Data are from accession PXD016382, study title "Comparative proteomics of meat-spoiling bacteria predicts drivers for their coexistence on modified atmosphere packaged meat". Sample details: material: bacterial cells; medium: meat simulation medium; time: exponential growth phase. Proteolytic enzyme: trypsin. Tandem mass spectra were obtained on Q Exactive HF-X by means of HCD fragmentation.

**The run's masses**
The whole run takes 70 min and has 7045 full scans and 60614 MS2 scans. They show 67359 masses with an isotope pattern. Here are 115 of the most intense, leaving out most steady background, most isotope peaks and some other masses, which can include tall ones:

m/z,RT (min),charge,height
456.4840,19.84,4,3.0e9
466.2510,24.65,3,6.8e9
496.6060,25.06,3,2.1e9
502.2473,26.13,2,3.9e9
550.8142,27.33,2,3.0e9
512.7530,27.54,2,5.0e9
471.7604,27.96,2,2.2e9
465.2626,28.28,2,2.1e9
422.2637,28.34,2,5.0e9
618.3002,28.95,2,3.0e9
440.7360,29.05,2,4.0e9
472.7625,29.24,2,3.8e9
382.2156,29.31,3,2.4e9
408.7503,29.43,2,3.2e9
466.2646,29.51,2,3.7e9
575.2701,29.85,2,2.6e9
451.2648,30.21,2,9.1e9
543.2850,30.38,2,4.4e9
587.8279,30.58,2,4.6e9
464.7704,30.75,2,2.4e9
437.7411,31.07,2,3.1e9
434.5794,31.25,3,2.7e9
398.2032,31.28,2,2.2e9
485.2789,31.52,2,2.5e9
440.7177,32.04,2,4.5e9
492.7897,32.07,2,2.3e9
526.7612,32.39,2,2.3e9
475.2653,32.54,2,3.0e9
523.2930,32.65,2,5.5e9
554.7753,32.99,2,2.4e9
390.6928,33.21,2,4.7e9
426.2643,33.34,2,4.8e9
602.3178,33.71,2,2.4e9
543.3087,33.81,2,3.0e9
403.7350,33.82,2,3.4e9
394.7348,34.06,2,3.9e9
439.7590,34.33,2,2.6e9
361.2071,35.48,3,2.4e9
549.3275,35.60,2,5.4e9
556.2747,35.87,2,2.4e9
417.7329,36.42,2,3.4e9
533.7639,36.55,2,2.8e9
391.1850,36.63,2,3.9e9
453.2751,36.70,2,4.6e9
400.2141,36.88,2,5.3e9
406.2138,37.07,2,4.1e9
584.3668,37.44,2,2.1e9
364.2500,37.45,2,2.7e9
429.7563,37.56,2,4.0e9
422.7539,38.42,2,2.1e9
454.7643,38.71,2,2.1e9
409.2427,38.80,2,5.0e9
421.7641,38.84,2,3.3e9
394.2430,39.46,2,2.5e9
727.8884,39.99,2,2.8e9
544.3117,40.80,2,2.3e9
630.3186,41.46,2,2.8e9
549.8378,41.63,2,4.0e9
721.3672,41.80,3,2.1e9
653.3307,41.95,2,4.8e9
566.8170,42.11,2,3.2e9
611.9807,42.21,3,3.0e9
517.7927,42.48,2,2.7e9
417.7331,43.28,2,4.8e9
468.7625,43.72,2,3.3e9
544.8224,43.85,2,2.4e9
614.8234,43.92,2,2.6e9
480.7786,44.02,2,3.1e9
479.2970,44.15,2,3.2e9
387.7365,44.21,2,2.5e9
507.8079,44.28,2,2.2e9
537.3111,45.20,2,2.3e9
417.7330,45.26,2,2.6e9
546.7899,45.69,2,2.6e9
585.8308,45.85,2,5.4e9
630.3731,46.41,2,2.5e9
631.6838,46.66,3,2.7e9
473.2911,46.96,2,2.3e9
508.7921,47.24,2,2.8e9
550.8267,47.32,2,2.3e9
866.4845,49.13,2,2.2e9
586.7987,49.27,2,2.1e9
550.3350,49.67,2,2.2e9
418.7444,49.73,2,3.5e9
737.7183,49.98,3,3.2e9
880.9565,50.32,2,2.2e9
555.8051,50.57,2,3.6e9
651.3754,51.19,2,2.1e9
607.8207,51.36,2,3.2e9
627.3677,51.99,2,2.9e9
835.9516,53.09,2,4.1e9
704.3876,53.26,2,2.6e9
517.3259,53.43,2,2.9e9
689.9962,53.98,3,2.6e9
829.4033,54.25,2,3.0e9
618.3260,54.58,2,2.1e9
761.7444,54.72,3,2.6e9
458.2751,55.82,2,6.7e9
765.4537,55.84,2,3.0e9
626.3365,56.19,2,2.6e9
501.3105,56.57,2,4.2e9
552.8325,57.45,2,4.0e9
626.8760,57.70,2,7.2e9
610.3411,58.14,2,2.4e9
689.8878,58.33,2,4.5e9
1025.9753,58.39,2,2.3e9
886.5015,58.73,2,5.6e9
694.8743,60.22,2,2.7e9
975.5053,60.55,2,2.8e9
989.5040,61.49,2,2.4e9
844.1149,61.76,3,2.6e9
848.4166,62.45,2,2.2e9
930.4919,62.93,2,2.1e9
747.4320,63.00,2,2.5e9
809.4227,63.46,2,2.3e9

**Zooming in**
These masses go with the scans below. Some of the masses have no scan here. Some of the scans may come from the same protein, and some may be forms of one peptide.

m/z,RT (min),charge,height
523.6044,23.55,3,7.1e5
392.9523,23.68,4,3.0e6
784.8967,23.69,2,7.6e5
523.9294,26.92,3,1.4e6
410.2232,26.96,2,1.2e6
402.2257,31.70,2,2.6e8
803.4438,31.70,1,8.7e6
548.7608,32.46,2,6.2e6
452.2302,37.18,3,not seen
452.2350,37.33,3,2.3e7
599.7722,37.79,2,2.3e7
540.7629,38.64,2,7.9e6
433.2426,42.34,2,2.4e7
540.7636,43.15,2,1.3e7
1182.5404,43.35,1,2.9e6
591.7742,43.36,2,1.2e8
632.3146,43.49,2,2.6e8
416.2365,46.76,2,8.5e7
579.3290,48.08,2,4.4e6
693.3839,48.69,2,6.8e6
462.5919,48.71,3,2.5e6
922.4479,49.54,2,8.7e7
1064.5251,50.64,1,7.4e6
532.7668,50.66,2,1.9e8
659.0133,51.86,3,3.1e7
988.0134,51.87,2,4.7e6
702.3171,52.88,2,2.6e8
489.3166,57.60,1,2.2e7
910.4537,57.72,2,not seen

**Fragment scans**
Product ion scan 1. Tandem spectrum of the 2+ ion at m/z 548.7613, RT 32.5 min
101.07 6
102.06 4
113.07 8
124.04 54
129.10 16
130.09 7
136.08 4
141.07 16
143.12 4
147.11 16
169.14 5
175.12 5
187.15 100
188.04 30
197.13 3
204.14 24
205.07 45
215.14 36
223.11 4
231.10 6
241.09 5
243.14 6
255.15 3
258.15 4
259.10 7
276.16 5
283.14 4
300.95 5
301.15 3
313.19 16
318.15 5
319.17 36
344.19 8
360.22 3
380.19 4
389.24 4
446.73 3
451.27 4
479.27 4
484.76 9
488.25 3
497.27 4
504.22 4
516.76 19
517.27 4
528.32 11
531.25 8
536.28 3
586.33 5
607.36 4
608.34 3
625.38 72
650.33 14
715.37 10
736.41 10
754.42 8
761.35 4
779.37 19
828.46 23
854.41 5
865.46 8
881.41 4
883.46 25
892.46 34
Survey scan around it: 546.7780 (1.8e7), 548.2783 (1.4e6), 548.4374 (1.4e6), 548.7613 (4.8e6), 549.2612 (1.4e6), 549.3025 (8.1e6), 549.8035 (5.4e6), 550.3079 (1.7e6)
Leading candidate: GM[Oxidation]LENM[Oxidation]LEK [0.99]
Protein: Dyp-type peroxidase (C122C_0217, A0A9Q3SXE6)
Annotation: 102.06 imm(E), 129.10 y_1-H2O, 130.09 y_1-NH3, 141.07 b_2-CH4SO, 147.11 y_1, 205.07 b_2, 258.15 y_2-H2O, 276.16 y_2, 318.15 b_3, 389.24 y_3, 446.73 y_7^2, 516.76 p-CH4SO^2, 536.28 y_4, 586.33 y_5-CH4SO, 650.33 y_5, 715.37 y_6-CH4SO, 761.35 y_6-H2O, 779.37 y_6, 828.46 y_7-CH4SO, 892.46 y_7
Apparently also in the isolation window: TLEEPPANVK (2+, m/z 549.30): 215.14 b_2, 344.19 b_3, 528.32 y_5, 625.38 y_6, 754.42 y_7, 883.46 y_8

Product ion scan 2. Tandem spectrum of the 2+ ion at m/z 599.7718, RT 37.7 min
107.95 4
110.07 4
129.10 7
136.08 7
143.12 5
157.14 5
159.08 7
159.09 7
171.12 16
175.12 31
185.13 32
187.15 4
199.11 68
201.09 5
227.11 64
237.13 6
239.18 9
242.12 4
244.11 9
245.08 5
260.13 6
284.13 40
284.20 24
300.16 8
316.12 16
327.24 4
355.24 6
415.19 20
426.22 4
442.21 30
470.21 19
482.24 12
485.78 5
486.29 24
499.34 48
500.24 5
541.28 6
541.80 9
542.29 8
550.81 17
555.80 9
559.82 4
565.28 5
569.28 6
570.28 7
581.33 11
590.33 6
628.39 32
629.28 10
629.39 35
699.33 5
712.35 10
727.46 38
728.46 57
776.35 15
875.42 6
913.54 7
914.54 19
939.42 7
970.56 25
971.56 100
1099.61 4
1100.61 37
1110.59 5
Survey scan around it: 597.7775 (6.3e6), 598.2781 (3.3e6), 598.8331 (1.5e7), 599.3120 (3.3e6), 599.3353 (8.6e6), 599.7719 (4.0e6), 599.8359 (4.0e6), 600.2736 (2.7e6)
Leading candidate: TGTYFM[Oxidation]GYSR [0.90]
Protein: Dyp-type peroxidase (C122C_0217, A0A9Q3SXE6)
Annotation: 136.08 imm(Y), 159.08 b_2, 175.12 y_1, 242.12 b_3-H2O, 260.13 b_3, 470.21 y_7^2, 482.24 y_4, 565.28 y_5-CH4SO, 629.28 y_5, 712.35 y_6-CH4SO, 776.35 y_6, 875.42 y_7-CH4SO, 939.42 y_7

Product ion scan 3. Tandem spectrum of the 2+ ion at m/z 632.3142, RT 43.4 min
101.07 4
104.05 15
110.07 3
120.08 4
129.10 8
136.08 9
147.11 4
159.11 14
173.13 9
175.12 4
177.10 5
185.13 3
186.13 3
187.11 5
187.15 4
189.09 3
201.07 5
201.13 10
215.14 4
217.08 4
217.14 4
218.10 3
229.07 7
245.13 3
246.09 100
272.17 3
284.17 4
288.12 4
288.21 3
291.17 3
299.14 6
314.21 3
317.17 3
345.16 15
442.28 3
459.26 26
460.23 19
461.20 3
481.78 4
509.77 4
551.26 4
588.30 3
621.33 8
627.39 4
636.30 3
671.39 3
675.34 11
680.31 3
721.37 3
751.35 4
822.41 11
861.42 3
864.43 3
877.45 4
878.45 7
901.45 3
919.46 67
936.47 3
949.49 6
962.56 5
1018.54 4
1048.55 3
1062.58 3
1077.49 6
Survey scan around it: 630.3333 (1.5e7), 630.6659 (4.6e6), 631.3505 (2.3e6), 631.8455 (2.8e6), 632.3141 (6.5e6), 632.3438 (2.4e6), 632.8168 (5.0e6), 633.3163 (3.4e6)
Leading candidate: MNVPFSEPASGK [0.99]
Protein: Dyp-type peroxidase (C122C_0217, A0A9Q3SXE6)
Annotation: 104.05 imm(M), 120.08 imm(F), 129.10 y_1-H2O, 147.11 y_1, 186.13 y_2-H2O, 187.11 y_2-NH3, 189.09 SE-CO internal, 217.08 SE internal, 217.14 PF-CO internal, 218.10 a_2, 229.07 b_2-NH3, 245.13 PF internal, 246.09 b_2, 291.17 y_3, 317.17 a_3, 345.16 b_3, 459.26 y_5, 460.23 y_9^2, 461.20 PFSE internal, 509.77 y_10^2, 588.30 y_6, 675.34 y_7, 822.41 y_8, 901.45 y_9-H2O, 919.46 y_9, 1018.54 y_10

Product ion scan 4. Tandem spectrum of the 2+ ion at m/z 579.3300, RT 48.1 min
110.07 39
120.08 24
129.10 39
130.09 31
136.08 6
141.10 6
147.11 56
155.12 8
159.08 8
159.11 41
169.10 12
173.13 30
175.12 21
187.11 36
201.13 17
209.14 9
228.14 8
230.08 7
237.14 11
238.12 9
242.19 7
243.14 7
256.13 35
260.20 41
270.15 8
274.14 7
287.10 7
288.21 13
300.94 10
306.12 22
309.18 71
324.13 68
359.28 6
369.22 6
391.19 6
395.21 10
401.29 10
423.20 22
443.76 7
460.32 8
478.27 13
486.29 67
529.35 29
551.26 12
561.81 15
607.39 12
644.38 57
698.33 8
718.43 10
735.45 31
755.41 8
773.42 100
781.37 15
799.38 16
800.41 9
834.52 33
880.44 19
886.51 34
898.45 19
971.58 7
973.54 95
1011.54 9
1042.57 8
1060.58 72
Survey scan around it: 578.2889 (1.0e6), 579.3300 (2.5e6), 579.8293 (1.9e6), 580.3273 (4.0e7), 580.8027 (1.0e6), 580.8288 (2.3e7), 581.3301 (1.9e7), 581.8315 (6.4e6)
Leading candidate: GEHVQFTVLK [0.99]
Protein: Dyp-type peroxidase (C122C_0217, A0A9Q3SXE6)
Annotation: 110.07 imm(H), 120.08 imm(F), 129.10 y_1-H2O, 130.09 y_1-NH3, 147.11 y_1, 159.08 a_2, 242.19 y_2-H2O, 260.20 y_2, 306.12 b_3-H2O, 324.13 b_3, 391.19 b_7-H2O^2, 395.21 a_4, 423.20 b_4, 460.32 y_4, 486.29 y_8^2, 607.39 y_5, 698.33 b_6, 718.43 y_6-NH3, 735.45 y_6, 781.37 b_7-H2O, 799.38 b_7, 834.52 y_7, 880.44 b_8-H2O, 898.45 b_8, 971.58 y_8, 1011.54 b_9

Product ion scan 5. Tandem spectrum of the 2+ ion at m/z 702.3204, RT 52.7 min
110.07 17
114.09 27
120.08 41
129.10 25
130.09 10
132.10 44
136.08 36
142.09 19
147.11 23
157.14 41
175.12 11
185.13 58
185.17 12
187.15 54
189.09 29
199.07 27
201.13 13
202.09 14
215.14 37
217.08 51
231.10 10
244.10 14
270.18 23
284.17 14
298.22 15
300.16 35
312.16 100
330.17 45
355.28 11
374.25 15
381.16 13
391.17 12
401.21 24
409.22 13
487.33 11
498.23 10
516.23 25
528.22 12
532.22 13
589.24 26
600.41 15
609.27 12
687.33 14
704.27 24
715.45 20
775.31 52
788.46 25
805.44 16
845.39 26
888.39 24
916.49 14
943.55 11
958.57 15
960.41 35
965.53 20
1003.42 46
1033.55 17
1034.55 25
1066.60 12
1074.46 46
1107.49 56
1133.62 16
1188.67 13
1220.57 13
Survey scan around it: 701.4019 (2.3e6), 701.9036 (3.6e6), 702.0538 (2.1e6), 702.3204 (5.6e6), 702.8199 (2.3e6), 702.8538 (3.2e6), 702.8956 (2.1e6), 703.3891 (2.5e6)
Leading candidate: DTLADIADGHFND [0.99]
Protein: Dyp-type peroxidase (C122C_0217, A0A9Q3SXE6)
Annotation: 110.07 imm(H), 120.08 imm(F), 189.09 a_2, 199.07 b_2-H2O, 217.08 b_2, 244.10 ADG internal, 300.16 LAD internal, 312.16 b_3-H2O, 330.17 b_3, 381.16 ADGH internal, 401.21 b_4, 498.23 b_5-H2O, 516.23 b_5, 532.22 y_4, 589.24 y_5, 704.27 y_6, 775.31 y_7, 888.39 y_8, 1003.42 y_9, 1074.46 y_10
Apparently also in the isolation window: ALIFDSAYDAYR (2+, m/z 702.85): 175.12 y_1, 185.13 b_2, 298.22 b_3, 409.22 y_3, 845.39 y_7, 960.41 y_8, 1107.49 y_9, 1220.57 y_10

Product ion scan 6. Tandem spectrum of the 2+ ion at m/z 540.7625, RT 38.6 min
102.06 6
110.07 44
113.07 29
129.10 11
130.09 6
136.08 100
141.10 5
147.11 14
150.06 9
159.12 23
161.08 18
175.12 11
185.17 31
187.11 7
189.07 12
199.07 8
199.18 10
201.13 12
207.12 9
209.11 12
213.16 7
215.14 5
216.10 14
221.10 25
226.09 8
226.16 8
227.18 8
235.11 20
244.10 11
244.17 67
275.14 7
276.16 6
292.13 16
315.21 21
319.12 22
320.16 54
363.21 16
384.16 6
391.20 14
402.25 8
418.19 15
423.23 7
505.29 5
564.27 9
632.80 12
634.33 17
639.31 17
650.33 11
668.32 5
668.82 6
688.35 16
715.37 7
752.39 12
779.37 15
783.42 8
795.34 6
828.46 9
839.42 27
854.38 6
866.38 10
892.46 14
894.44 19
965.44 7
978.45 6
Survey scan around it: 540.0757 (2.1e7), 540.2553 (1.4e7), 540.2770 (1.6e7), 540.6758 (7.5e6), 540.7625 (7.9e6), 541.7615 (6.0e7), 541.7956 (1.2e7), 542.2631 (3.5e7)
Compared with scan 1, this peptide measures about 16.00 Da lighter. Recurring here: that scan's y_1, y_2, y_5, y_6 and y_7. Shifted by that mass: scan 1's b_2 to 189.07.
Leading candidate: GMLENM[Oxidation]LEK [0.90]
Protein: Dyp-type peroxidase (C122C_0217, A0A9Q3SXE6)
Annotation: 102.06 imm(E), 129.10 y_1-H2O, 130.09 y_1-NH3, 147.11 y_1, 161.08 a_2, 189.07 b_2, 276.16 y_2, 650.33 y_5, 715.37 y_6-CH4SO, 779.37 y_6, 828.46 y_7-CH4SO, 892.46 y_7
Apparently also in the isolation window: NESLSEFEK (2+, m/z 541.76): 244.10 b_2, 423.23 y_3, 639.31 y_5, 752.39 y_6, 839.42 y_7

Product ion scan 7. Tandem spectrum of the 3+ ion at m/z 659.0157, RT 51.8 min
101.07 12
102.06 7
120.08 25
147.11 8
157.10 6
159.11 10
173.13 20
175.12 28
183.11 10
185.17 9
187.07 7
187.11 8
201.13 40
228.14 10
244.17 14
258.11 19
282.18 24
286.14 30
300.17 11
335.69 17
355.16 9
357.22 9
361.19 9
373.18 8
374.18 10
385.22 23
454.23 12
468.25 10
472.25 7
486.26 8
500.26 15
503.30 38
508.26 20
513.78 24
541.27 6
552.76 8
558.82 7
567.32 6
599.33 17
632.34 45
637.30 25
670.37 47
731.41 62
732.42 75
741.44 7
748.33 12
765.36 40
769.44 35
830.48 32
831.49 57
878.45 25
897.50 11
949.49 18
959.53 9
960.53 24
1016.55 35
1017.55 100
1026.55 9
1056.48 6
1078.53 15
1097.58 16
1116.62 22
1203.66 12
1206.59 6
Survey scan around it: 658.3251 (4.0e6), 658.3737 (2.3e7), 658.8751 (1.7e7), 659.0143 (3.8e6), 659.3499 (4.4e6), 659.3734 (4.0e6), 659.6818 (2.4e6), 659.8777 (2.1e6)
Leading candidate: RTNQVAVQEAIQEFADR [0.99]
Protein: Dyp-type peroxidase (C122C_0217, A0A9Q3SXE6)
Annotation: 101.07 imm(Q), 102.06 imm(E), 120.08 imm(F), 175.12 y_1, 300.17 b_5^2, 335.69 b_6^2, 361.19 y_3, 374.18 y_6-H2O^2, 500.26 b_4, 508.26 y_4, 513.78 b_9^2, 599.33 b_5, 637.30 y_5, 670.37 b_6, 741.44 a_7, 748.33 y_6-NH3, 765.36 y_6, 769.44 b_7, 878.45 y_7, 897.50 b_8, 949.49 y_8, 1026.55 b_9, 1078.53 y_9, 1097.58 b_10, 1206.59 y_10
Apparently also in the isolation window: LSVGEVVEGTVAR (2+, m/z 658.37): 201.13 b_2, 486.26 b_5, 503.30 y_5, 632.34 y_6, 731.41 y_7, 830.48 y_8, 959.53 y_9, 1016.55 y_10

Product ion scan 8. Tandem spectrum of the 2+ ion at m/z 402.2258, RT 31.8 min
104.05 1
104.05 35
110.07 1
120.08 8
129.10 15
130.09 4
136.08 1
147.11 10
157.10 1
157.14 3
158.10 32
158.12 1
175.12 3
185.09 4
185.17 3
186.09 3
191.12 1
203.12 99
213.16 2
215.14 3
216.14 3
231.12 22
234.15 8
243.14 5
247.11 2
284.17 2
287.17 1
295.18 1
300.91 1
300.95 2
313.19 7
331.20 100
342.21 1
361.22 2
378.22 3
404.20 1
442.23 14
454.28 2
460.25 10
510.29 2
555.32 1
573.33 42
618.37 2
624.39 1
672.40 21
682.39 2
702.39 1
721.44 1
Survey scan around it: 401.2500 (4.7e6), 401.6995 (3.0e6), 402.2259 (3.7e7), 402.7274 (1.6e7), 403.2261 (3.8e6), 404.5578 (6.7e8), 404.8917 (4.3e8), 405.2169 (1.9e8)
Leading candidate: MVIEPSK [0.99]
Protein: Dyp-type peroxidase (C122C_0217, A0A9Q3SXE6)
Annotation: 104.05 imm(M), 129.10 y_1-H2O, 130.09 y_1-NH3, 147.11 y_1, 157.10 PS-CO internal, 185.09 PS internal, 185.17 VI-CO internal, 203.12 a_2, 213.16 VI internal, 215.14 IE-CO internal, 216.14 y_2-H2O, 231.12 b_2, 234.15 y_2, 243.14 IE internal, 287.17 y_5^2, 313.19 y_3-H2O, 331.20 y_3, 342.21 VIE internal, 442.23 y_4-H2O, 460.25 y_4, 555.32 y_5-H2O, 573.33 y_5, 672.40 y_6

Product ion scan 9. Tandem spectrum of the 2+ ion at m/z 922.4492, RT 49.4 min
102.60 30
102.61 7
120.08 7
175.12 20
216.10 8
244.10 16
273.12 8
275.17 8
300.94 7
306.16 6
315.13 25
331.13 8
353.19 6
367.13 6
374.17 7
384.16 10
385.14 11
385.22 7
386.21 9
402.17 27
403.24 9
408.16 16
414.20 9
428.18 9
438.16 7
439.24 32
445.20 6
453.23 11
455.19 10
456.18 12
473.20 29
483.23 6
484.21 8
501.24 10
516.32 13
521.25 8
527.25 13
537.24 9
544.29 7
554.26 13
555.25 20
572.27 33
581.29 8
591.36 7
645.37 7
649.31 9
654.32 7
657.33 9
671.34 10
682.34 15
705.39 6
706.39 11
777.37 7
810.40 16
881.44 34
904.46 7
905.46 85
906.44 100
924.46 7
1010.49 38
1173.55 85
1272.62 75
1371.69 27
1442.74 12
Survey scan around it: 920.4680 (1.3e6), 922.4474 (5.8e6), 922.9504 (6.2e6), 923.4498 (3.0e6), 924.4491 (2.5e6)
Leading candidate: ASNEAVVYEAQTQFMR [0.99]
Protein: Dyp-type peroxidase (C122C_0217, A0A9Q3SXE6)
Annotation: 120.08 imm(F), 175.12 y_1, 216.10 NE-CO internal, 244.10 NE internal, 273.12 b_3, 306.16 y_2, 315.13 NEA internal, 331.13 SNE internal, 374.17 a_4, 384.16 b_4-H2O, 385.14 b_4-NH3, 402.17 b_4, 414.20 NEAV internal, 453.23 y_3, 455.19 b_5-H2O, 456.18 b_5-NH3, 473.20 b_5, 554.26 b_6-H2O, 555.25 b_6-NH3, 572.27 b_6, 581.29 y_4, 654.32 b_7-NH3, 671.34 b_7, 682.34 y_5, 810.40 y_6, 881.44 y_7, 1010.49 y_8, 1173.55 y_9, 1272.62 y_10, 1371.69 y_11, 1442.74 y_12

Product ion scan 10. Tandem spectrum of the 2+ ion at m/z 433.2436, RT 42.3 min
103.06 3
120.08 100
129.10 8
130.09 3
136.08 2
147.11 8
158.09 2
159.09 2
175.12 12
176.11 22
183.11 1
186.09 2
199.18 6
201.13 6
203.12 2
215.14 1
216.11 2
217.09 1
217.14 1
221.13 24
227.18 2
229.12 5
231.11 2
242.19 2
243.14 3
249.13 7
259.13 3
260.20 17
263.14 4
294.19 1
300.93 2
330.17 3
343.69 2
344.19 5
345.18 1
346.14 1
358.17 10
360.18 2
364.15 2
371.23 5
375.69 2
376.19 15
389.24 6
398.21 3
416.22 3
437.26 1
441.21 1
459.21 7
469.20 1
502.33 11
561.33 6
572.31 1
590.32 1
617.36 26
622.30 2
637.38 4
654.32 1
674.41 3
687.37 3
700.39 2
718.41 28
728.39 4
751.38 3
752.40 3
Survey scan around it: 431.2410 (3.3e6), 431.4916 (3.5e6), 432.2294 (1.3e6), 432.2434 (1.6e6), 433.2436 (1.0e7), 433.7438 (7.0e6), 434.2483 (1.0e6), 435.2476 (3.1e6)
Leading candidate: FTDIELK [0.99]
Protein: Dyp-type peroxidase (C122C_0217, A0A9Q3SXE6)
Annotation: 120.08 imm(F), 129.10 y_1-H2O, 130.09 y_1-NH3, 147.11 y_1, 201.13 DI-CO internal, 215.14 IE-CO internal, 217.09 TD internal, 221.13 a_2, 229.12 DI internal, 231.11 b_2-H2O, 242.19 y_2-H2O, 243.14 IE internal, 249.13 b_2, 260.20 y_2, 330.17 TDI internal, 346.14 b_3-H2O, 358.17 DIE internal, 364.15 b_3, 371.23 y_3-H2O, 389.24 y_3, 459.21 TDIE internal, 502.33 y_4, 617.36 y_5, 700.39 y_6-H2O, 718.41 y_6

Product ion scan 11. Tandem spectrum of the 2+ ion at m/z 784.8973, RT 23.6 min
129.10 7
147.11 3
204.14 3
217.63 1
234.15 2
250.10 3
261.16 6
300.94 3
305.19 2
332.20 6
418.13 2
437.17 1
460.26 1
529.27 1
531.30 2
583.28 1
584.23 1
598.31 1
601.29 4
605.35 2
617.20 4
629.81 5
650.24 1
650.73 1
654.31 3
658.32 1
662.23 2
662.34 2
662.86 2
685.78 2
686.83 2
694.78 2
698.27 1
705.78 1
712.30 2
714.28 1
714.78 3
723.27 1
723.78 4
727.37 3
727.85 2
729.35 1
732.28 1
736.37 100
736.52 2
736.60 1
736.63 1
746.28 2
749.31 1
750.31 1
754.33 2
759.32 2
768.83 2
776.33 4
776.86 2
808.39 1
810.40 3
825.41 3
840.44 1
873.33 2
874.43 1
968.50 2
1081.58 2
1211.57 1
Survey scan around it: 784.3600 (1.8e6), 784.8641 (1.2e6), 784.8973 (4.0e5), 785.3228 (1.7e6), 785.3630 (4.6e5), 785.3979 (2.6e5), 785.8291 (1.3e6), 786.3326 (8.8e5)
Leading candidate: DEDKLQNAHNVASK [0.90]
Protein: Dyp-type peroxidase (C122C_0217, A0A9Q3SXE6)
Annotation: 129.10 y_1-H2O, 147.11 y_1, 234.15 y_2, 305.19 y_3, 583.28 b_5-H2O, 601.29 b_5, 605.35 y_11^2, 662.86 y_12^2, 727.37 y_13^2, 729.35 b_6, 840.44 y_8, 968.50 y_9, 1081.58 y_10

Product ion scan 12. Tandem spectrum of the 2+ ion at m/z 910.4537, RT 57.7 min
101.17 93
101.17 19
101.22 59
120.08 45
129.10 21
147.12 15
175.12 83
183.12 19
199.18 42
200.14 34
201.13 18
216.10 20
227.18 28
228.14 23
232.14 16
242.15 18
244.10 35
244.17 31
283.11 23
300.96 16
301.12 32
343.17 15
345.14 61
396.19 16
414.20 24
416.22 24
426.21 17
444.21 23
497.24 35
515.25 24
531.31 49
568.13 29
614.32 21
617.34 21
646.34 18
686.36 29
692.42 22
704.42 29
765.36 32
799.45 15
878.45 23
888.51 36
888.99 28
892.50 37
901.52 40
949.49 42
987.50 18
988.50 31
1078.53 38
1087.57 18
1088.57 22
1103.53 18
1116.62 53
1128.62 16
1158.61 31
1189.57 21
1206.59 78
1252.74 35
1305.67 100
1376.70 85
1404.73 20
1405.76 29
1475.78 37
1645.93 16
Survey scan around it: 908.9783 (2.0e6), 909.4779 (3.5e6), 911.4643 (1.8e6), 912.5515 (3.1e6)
Compared with scan 7, this peptide measures about 155.13 Da lighter. Shared peaks include that scan's y_1, y_6, y_7, y_8, y_9 and y_10. Moved by the same mass: that scan's b_7 to 614.32 (b_6 here).
Leading candidate: TNQ[Deamidated]VAVQEAIQEFADR [0.55] / TN[Deamidated]QVAVQEAIQEFADR [0.45]
Protein: Dyp-type peroxidase (C122C_0217, A0A9Q3SXE6)
Annotation, assuming the first: 120.08 imm(F), 175.12 y_1, 216.10 b_2, 343.17 NQ[Deamidated]V internal, 345.14 b_3, 414.20 NQ[Deamidated]VA internal, 416.22 a_4, 426.21 b_4-H2O, 444.21 b_4, 497.24 b_5-H2O, 515.25 b_5, 614.32 b_6, 765.36 y_6, 878.45 y_7, 949.49 y_8, 1078.53 y_9, 1189.57 y_10-NH3, 1206.59 y_10, 1305.67 y_11, 1376.70 y_12, 1475.78 y_13

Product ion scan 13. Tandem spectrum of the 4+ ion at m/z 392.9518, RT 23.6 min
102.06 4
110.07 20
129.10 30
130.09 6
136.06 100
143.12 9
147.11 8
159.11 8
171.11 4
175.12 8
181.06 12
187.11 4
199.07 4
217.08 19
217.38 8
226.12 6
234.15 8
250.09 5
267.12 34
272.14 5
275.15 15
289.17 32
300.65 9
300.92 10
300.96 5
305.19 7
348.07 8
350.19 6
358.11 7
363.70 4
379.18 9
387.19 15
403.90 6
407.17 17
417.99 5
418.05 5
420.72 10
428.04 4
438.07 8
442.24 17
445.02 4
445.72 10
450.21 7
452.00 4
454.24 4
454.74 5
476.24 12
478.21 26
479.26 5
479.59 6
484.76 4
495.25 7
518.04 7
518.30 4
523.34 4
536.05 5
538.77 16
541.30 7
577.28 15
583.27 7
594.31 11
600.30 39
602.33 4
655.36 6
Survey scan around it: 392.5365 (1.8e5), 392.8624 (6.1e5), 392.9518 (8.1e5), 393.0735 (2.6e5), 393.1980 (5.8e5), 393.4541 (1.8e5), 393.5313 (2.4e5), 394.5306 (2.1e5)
The same neutral mass as scan 11, in a different charge state and at about the same time. The peaks in common include that scan's y_1, y_2 and y_3.
Leading candidate: DEDKLQNAHNVASK [0.99]
Protein: Dyp-type peroxidase (C122C_0217, A0A9Q3SXE6)
Annotation: 102.06 imm(E), 110.07 imm(H), 129.10 y_1-H2O, 130.09 y_1-NH3, 147.11 y_1, 217.08 a_2, 234.15 y_2, 305.19 y_3, 363.70 y_7^2, 403.90 y_11^3, 420.72 y_8^2, 442.24 y_12^3, 476.24 y_9-NH3^2, 484.76 y_9^2, 518.30 y_5, 541.30 y_10^2, 583.27 b_10^2, 655.36 y_6

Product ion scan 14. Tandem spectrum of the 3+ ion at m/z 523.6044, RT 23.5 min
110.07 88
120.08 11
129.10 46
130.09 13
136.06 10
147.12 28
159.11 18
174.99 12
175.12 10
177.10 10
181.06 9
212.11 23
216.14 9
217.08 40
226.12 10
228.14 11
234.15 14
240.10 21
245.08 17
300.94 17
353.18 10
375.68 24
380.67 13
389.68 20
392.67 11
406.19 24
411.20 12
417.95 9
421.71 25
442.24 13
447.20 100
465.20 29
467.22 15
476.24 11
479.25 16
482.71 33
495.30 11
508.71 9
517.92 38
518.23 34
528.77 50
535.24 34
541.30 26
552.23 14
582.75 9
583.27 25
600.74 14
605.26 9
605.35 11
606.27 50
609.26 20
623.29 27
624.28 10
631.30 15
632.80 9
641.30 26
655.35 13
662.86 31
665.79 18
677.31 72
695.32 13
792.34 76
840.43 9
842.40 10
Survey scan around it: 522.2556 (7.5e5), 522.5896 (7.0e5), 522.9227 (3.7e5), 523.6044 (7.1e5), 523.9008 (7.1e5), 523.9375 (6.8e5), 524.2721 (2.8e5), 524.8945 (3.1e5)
The same neutral mass as scan 11, in a different charge state and at about the same time. Shared peaks include scan 11's y_1, y_2, y_8, y_11^2 and y_12^2.
Leading candidate: DEDKLQNAHNVASK [0.90]
Protein: Dyp-type peroxidase (C122C_0217, A0A9Q3SXE6)
Annotation: 110.07 imm(H), 129.10 y_1-H2O, 130.09 y_1-NH3, 147.12 y_1, 216.14 y_2-H2O, 217.08 a_2, 234.15 y_2, 245.08 b_2, 442.24 y_12^3, 476.24 y_9-NH3^2, 517.92 p-NH3^3, 541.30 y_10^2, 583.27 b_10^2, 605.35 y_11^2, 624.28 b_11-NH3^2, 632.80 b_11^2, 655.35 y_6, 662.86 y_12^2, 840.43 y_8

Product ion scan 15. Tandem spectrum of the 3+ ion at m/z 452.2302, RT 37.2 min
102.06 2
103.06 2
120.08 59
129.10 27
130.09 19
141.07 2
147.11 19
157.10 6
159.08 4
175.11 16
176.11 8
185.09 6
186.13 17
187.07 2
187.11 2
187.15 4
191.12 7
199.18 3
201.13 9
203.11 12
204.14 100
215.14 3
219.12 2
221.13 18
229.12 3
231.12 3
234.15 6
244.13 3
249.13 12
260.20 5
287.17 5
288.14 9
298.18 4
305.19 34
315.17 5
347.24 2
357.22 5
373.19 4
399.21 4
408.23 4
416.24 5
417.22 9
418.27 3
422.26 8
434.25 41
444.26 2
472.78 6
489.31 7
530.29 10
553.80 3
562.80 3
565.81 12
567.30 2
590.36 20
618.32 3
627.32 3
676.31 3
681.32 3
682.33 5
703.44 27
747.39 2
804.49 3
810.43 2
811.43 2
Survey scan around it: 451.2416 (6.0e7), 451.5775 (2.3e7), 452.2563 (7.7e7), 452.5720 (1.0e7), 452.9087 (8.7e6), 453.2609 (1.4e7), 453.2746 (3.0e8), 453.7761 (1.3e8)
Leading candidate: unassigned

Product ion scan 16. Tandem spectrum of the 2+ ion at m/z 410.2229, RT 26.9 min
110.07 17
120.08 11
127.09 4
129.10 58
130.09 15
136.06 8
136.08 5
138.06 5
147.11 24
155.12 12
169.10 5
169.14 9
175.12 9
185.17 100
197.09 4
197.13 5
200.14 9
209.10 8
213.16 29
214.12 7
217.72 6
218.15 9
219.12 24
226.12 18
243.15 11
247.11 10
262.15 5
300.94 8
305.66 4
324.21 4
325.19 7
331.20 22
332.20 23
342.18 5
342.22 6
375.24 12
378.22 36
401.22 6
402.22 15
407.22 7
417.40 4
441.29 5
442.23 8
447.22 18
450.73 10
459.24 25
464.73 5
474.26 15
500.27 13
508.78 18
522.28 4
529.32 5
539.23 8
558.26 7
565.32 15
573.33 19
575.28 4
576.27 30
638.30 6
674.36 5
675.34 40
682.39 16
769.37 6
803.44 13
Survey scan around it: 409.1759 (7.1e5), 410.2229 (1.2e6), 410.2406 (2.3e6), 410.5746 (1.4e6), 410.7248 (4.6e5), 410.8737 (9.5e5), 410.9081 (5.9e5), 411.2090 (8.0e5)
Against scan 8, this peptide measures about 15.99 Da heavier. Shared peaks include scan 8's y_1, y_3 and y_5. Shifted by that mass: that scan's b_2 to 247.11.
Leading candidate: M[Oxidation]VIEPSK [0.70] / M[Oxidation]VVPTEK [0.05]
Protein: Dyp-type peroxidase (C122C_0217, A0A9Q3SXE6), if the peptide is right
Annotation, assuming the first: 130.09 y_1-NH3, 147.11 y_1, 219.12 a_2, 247.11 b_2, 331.20 y_3, 332.20 a_3, 342.18 b_3-H2O, 401.22 p-H2O^2, 442.23 y_4-H2O, 573.33 y_5

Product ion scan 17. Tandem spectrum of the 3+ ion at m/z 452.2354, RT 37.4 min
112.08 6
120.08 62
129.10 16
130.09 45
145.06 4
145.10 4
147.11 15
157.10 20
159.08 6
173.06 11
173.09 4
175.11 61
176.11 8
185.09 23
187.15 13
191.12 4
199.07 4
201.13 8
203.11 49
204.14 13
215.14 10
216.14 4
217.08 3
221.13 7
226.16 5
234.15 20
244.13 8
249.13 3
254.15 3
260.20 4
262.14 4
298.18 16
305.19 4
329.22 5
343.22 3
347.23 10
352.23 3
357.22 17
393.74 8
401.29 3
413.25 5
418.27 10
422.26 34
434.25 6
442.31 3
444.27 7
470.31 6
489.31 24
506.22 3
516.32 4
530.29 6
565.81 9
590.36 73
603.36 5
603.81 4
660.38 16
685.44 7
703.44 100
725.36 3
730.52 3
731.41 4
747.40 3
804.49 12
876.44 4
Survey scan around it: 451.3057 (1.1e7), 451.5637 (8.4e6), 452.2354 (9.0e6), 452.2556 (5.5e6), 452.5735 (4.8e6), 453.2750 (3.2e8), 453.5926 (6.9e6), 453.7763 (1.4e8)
Leading candidate: FTDIELKDEDK picked at isotope +2 [0.75]
Protein: Dyp-type peroxidase (C122C_0217, A0A9Q3SXE6), if the peptide is right
Annotation: 120.08 imm(F), 129.10 y_1-H2O, 130.09 y_1-NH3, 147.11 y_1, 221.13 a_2, 244.13 y_2-H2O, 249.13 b_2, 262.14 y_2, 506.22 y_4, 747.40 y_6, 876.44 y_7

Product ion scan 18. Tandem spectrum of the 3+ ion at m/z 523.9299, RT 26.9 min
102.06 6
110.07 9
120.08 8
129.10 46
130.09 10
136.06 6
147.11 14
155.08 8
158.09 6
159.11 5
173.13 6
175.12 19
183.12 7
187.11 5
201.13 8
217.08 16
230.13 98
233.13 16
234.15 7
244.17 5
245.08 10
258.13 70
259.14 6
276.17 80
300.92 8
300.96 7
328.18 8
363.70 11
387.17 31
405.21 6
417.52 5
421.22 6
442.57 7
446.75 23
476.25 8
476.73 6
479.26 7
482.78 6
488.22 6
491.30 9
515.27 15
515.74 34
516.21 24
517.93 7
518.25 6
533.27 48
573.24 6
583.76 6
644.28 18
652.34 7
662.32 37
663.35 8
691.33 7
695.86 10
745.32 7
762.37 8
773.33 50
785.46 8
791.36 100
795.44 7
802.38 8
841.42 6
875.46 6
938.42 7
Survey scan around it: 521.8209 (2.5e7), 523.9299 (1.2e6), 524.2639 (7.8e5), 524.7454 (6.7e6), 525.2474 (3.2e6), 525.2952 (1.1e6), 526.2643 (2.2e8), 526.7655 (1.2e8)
Against scan 14, this peptide measures about 0.98 Da heavier. Recurring here: that scan's b_2, y_1 and y_2. Shifted by that mass, divided by the ion's charge: scan 14's b_10^2 to 583.76, y_12^2 to 663.35, y_12^3 to 442.57.
Leading candidate: DEDKLQN[Deamidated]AHNVASK [0.98]
Protein: Dyp-type peroxidase (C122C_0217, A0A9Q3SXE6)
Annotation: 102.06 imm(E), 110.07 imm(H), 129.10 y_1-H2O, 130.09 y_1-NH3, 147.11 y_1, 217.08 a_2, 234.15 y_2, 245.08 b_2, 328.18 y_6^2, 363.70 y_7^2, 421.22 y_8^2, 442.57 y_12^3, 476.73 y_9-NH3^2, 517.93 p-H2O^3, 518.25 p-NH3^3, 533.27 y_10-NH3^2, 583.76 b_10^2, 663.35 y_12^2, 841.42 y_8

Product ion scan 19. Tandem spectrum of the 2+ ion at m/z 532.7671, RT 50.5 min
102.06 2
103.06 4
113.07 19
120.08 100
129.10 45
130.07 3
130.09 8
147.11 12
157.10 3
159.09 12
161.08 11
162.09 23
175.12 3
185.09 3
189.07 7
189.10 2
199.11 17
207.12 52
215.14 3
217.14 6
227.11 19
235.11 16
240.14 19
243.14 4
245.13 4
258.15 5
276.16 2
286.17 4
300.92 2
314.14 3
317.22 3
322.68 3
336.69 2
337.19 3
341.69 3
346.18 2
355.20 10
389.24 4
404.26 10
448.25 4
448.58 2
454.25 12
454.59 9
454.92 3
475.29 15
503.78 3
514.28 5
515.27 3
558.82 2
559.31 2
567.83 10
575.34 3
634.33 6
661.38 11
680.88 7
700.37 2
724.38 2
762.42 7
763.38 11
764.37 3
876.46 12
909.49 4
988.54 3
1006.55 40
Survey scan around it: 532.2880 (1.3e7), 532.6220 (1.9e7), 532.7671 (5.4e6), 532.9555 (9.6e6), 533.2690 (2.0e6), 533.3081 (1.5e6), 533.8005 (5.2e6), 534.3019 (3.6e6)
Against scan 6, this peptide measures about 15.99 Da lighter. Shared peaks include scan 6's b_2, y_1 and y_2. Shifted by that mass: scan 6's y_5 to 634.33, y_6 to 763.38, y_7 to 876.46.
Leading candidate: GMLENMLEK [0.90]
Protein: Dyp-type peroxidase (C122C_0217, A0A9Q3SXE6)
Annotation: 102.06 imm(E), 129.10 y_1-H2O, 130.09 y_1-NH3, 147.11 y_1, 161.08 a_2, 189.07 b_2, 258.15 y_2-H2O, 276.16 y_2, 389.24 y_3, 634.33 y_5, 763.38 y_6, 876.46 y_7

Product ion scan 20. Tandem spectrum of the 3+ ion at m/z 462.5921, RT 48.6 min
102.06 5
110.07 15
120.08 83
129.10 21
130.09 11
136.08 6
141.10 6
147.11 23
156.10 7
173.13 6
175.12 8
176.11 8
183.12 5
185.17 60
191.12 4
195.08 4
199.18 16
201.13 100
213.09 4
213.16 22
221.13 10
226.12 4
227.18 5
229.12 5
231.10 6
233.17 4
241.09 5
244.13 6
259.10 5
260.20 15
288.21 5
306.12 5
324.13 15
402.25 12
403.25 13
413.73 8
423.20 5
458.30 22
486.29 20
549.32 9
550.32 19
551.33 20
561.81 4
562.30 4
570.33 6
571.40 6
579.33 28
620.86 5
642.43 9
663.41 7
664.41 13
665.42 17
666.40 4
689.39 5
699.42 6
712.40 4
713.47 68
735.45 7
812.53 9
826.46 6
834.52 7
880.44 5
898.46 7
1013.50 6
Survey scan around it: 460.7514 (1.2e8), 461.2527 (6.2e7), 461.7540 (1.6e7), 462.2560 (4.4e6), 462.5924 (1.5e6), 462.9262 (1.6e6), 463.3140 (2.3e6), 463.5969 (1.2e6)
Against scan 4, the neutral mass is about 228.11 Da heavier. The peaks in common include that scan's y_1, y_2, y_6, y_7 and y_8^2.
Leading candidate: DIGEHVQFTVLK [0.99]
Protein: Dyp-type peroxidase (C122C_0217, A0A9Q3SXE6)
Annotation: 102.06 imm(E), 110.07 imm(H), 120.08 imm(F), 129.10 y_1-H2O, 130.09 y_1-NH3, 147.11 y_1, 201.13 a_2, 229.12 b_2, 260.20 y_2, 306.12 GEH-H2O internal, 324.13 GEH internal, 423.20 GEHV internal, 486.29 y_8^2, 579.33 y_10^2, 735.45 y_6, 834.52 y_7

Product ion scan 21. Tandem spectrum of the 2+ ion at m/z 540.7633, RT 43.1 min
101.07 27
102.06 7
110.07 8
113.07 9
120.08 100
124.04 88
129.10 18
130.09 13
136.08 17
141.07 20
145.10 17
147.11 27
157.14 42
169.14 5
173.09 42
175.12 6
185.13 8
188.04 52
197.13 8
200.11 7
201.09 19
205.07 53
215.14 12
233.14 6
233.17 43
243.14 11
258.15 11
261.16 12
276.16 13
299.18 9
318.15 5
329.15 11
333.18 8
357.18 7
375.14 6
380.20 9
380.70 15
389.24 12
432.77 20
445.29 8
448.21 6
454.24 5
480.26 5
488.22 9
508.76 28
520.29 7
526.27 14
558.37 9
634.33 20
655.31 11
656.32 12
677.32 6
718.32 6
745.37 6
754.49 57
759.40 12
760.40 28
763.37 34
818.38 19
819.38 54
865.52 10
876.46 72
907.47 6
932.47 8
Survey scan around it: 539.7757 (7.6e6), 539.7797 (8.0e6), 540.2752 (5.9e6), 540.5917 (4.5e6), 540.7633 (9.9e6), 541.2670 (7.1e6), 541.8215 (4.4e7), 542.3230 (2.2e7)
Against scan 1, the neutral mass is about 16.00 Da lighter. The peaks in common include that scan's b_2, b_3, y_1, y_2 and y_3. Shifted by that mass: that scan's y_4 to 520.29, y_5 to 634.33, y_6 to 763.37, y_7 to 876.46.
Leading candidate: GM[Oxidation]LENMLEK [0.99]
Protein: Dyp-type peroxidase (C122C_0217, A0A9Q3SXE6)
Annotation: 102.06 imm(E), 129.10 y_1-H2O, 130.09 y_1-NH3, 141.07 b_2-CH4SO, 147.11 y_1, 205.07 b_2, 258.15 y_2-H2O, 276.16 y_2, 318.15 b_3, 357.18 LEN internal, 375.14 ENM internal, 389.24 y_3, 488.22 LENM internal, 508.76 p-CH4SO^2, 520.29 y_4, 634.33 y_5, 745.37 y_6-H2O, 763.37 y_6, 876.46 y_7

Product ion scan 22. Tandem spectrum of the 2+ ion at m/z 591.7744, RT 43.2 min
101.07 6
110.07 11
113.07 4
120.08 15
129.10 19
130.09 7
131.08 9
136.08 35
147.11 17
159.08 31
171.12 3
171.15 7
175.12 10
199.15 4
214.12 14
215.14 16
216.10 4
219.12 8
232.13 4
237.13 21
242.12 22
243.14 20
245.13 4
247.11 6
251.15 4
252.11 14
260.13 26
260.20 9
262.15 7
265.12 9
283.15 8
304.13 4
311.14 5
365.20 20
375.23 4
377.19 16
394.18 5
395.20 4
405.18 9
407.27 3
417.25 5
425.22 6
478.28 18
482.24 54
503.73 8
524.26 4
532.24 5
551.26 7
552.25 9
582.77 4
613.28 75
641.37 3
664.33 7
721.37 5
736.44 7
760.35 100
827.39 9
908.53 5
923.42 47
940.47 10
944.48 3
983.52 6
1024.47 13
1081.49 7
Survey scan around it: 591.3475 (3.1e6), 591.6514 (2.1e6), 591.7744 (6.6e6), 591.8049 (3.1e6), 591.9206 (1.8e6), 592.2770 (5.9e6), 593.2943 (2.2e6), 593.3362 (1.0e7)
Relative to scan 2, this peptide measures about 15.99 Da lighter. Recurring here: scan 2's b_2, b_3, y_1 and y_4. Shifted by that mass: scan 2's y_5 to 613.28, y_6 to 760.35, y_7 to 923.42.
Leading candidate: TGTYFMGYSR [0.99]
Protein: Dyp-type peroxidase (C122C_0217, A0A9Q3SXE6)
Annotation: 120.08 imm(F), 131.08 a_2, 136.08 imm(Y), 159.08 b_2, 175.12 y_1, 232.13 a_3, 237.13 TY-CO internal, 242.12 b_3-H2O, 245.13 y_2-NH3, 247.11 TY-H2O internal, 260.13 b_3, 262.15 y_2, 265.12 TY internal, 283.15 YF-CO internal, 311.14 YF internal, 405.18 b_4-H2O, 425.22 y_3, 482.24 y_4, 503.73 y_8-H2O^2, 532.24 y_9-H2O^2, 552.25 b_5-H2O, 582.77 p-H2O^2, 613.28 y_5, 760.35 y_6, 923.42 y_7, 1024.47 y_8, 1081.49 y_9

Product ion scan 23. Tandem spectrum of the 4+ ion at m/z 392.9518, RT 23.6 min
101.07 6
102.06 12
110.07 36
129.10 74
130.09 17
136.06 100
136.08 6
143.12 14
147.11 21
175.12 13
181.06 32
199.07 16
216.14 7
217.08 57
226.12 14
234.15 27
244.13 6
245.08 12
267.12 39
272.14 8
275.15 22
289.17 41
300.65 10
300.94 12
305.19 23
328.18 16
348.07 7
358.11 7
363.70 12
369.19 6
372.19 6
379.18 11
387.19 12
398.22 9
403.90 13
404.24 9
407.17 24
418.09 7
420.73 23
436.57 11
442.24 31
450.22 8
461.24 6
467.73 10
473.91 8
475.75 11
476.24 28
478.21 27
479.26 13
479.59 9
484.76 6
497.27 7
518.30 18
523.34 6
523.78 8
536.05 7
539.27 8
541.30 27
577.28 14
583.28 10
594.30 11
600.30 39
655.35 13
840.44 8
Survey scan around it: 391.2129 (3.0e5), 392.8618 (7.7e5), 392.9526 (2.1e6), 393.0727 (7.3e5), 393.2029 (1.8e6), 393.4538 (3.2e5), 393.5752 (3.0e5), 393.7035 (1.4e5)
Same precursor as scan 13 and at about the same time. The peaks in common include that scan's y_5, y_6, y_7^2, y_8^2, y_9^2, y_10^2, y_11^3 and y_12^3.
Leading candidate: DEDKLQNAHNVASK [0.99]
Protein: Dyp-type peroxidase (C122C_0217, A0A9Q3SXE6)
Annotation: 101.07 imm(Q), 102.06 imm(E), 110.07 imm(H), 129.10 y_1-H2O, 130.09 y_1-NH3, 147.11 y_1, 216.14 y_2-H2O, 217.08 a_2, 234.15 y_2, 245.08 b_2, 305.19 y_3, 328.18 y_6^2, 363.70 y_7^2, 403.90 y_11^3, 420.73 y_8^2, 442.24 y_12^3, 475.75 y_9-H2O^2, 476.24 y_9-NH3^2, 484.76 y_9^2, 518.30 y_5, 541.30 y_10^2, 583.28 b_10^2, 655.35 y_6, 840.44 y_8

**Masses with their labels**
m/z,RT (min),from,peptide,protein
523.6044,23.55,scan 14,DEDKLQNAHNVASK,Dyp-type peroxidase (A0A9Q3SXE6)
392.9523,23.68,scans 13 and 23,DEDKLQNAHNVASK,Dyp-type peroxidase (A0A9Q3SXE6)
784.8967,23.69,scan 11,DEDKLQNAHNVASK,Dyp-type peroxidase (A0A9Q3SXE6)
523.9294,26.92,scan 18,DEDKLQN[Deamidated]AHNVASK,Dyp-type peroxidase (A0A9Q3SXE6)
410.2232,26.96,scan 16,M[Oxidation]VIEPSK (uncertain),"Dyp-type peroxidase (A0A9Q3SXE6), if the peptide is right"
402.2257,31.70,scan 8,MVIEPSK,Dyp-type peroxidase (A0A9Q3SXE6)
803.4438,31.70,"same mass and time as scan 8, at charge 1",MVIEPSK,Dyp-type peroxidase (A0A9Q3SXE6)
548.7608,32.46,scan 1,GM[Oxidation]LENM[Oxidation]LEK,Dyp-type peroxidase (A0A9Q3SXE6)
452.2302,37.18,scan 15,unknown,-
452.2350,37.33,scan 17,FTDIELKDEDK picked at isotope +2 (uncertain),"Dyp-type peroxidase (A0A9Q3SXE6), if the peptide is right"
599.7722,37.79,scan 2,TGTYFM[Oxidation]GYSR,Dyp-type peroxidase (A0A9Q3SXE6)
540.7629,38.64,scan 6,GMLENM[Oxidation]LEK,Dyp-type peroxidase (A0A9Q3SXE6)
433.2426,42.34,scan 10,FTDIELK,Dyp-type peroxidase (A0A9Q3SXE6)
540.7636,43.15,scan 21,GM[Oxidation]LENMLEK,Dyp-type peroxidase (A0A9Q3SXE6)
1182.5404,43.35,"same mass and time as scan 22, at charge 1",TGTYFMGYSR,Dyp-type peroxidase (A0A9Q3SXE6)
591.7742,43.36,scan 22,TGTYFMGYSR,Dyp-type peroxidase (A0A9Q3SXE6)
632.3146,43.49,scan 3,MNVPFSEPASGK,Dyp-type peroxidase (A0A9Q3SXE6)
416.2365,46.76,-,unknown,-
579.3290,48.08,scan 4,GEHVQFTVLK,Dyp-type peroxidase (A0A9Q3SXE6)
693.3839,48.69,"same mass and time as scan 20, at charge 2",DIGEHVQFTVLK,Dyp-type peroxidase (A0A9Q3SXE6)
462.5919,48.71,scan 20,DIGEHVQFTVLK,Dyp-type peroxidase (A0A9Q3SXE6)
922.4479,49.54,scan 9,ASNEAVVYEAQTQFMR,Dyp-type peroxidase (A0A9Q3SXE6)
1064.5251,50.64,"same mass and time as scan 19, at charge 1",GMLENMLEK,Dyp-type peroxidase (A0A9Q3SXE6)
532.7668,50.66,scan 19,GMLENMLEK,Dyp-type peroxidase (A0A9Q3SXE6)
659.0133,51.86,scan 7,RTNQVAVQEAIQEFADR,Dyp-type peroxidase (A0A9Q3SXE6)
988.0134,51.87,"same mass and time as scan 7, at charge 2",RTNQVAVQEAIQEFADR,Dyp-type peroxidase (A0A9Q3SXE6)
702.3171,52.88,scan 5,DTLADIADGHFND,Dyp-type peroxidase (A0A9Q3SXE6)
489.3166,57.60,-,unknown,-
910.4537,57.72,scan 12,TNQ[Deamidated]VAVQEAIQEFADR (site uncertain),Dyp-type peroxidase (A0A9Q3SXE6)

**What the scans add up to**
- Scans 1, 2, 3, 4, 5, 6, 7, 8, 9, 10, 11, 12, 13, 14, 18, 19, 20, 21, 22 and 23: 12 peptides of Dyp-type peroxidase (C122C_0217, A0A9Q3SXE6). These scans cover residues 1-7, 14-25, 28-44, 114-129, 215-235, 248-269, 276-284 and 306-318 of its 318 residues. Scans 16 and 17 may belong here too.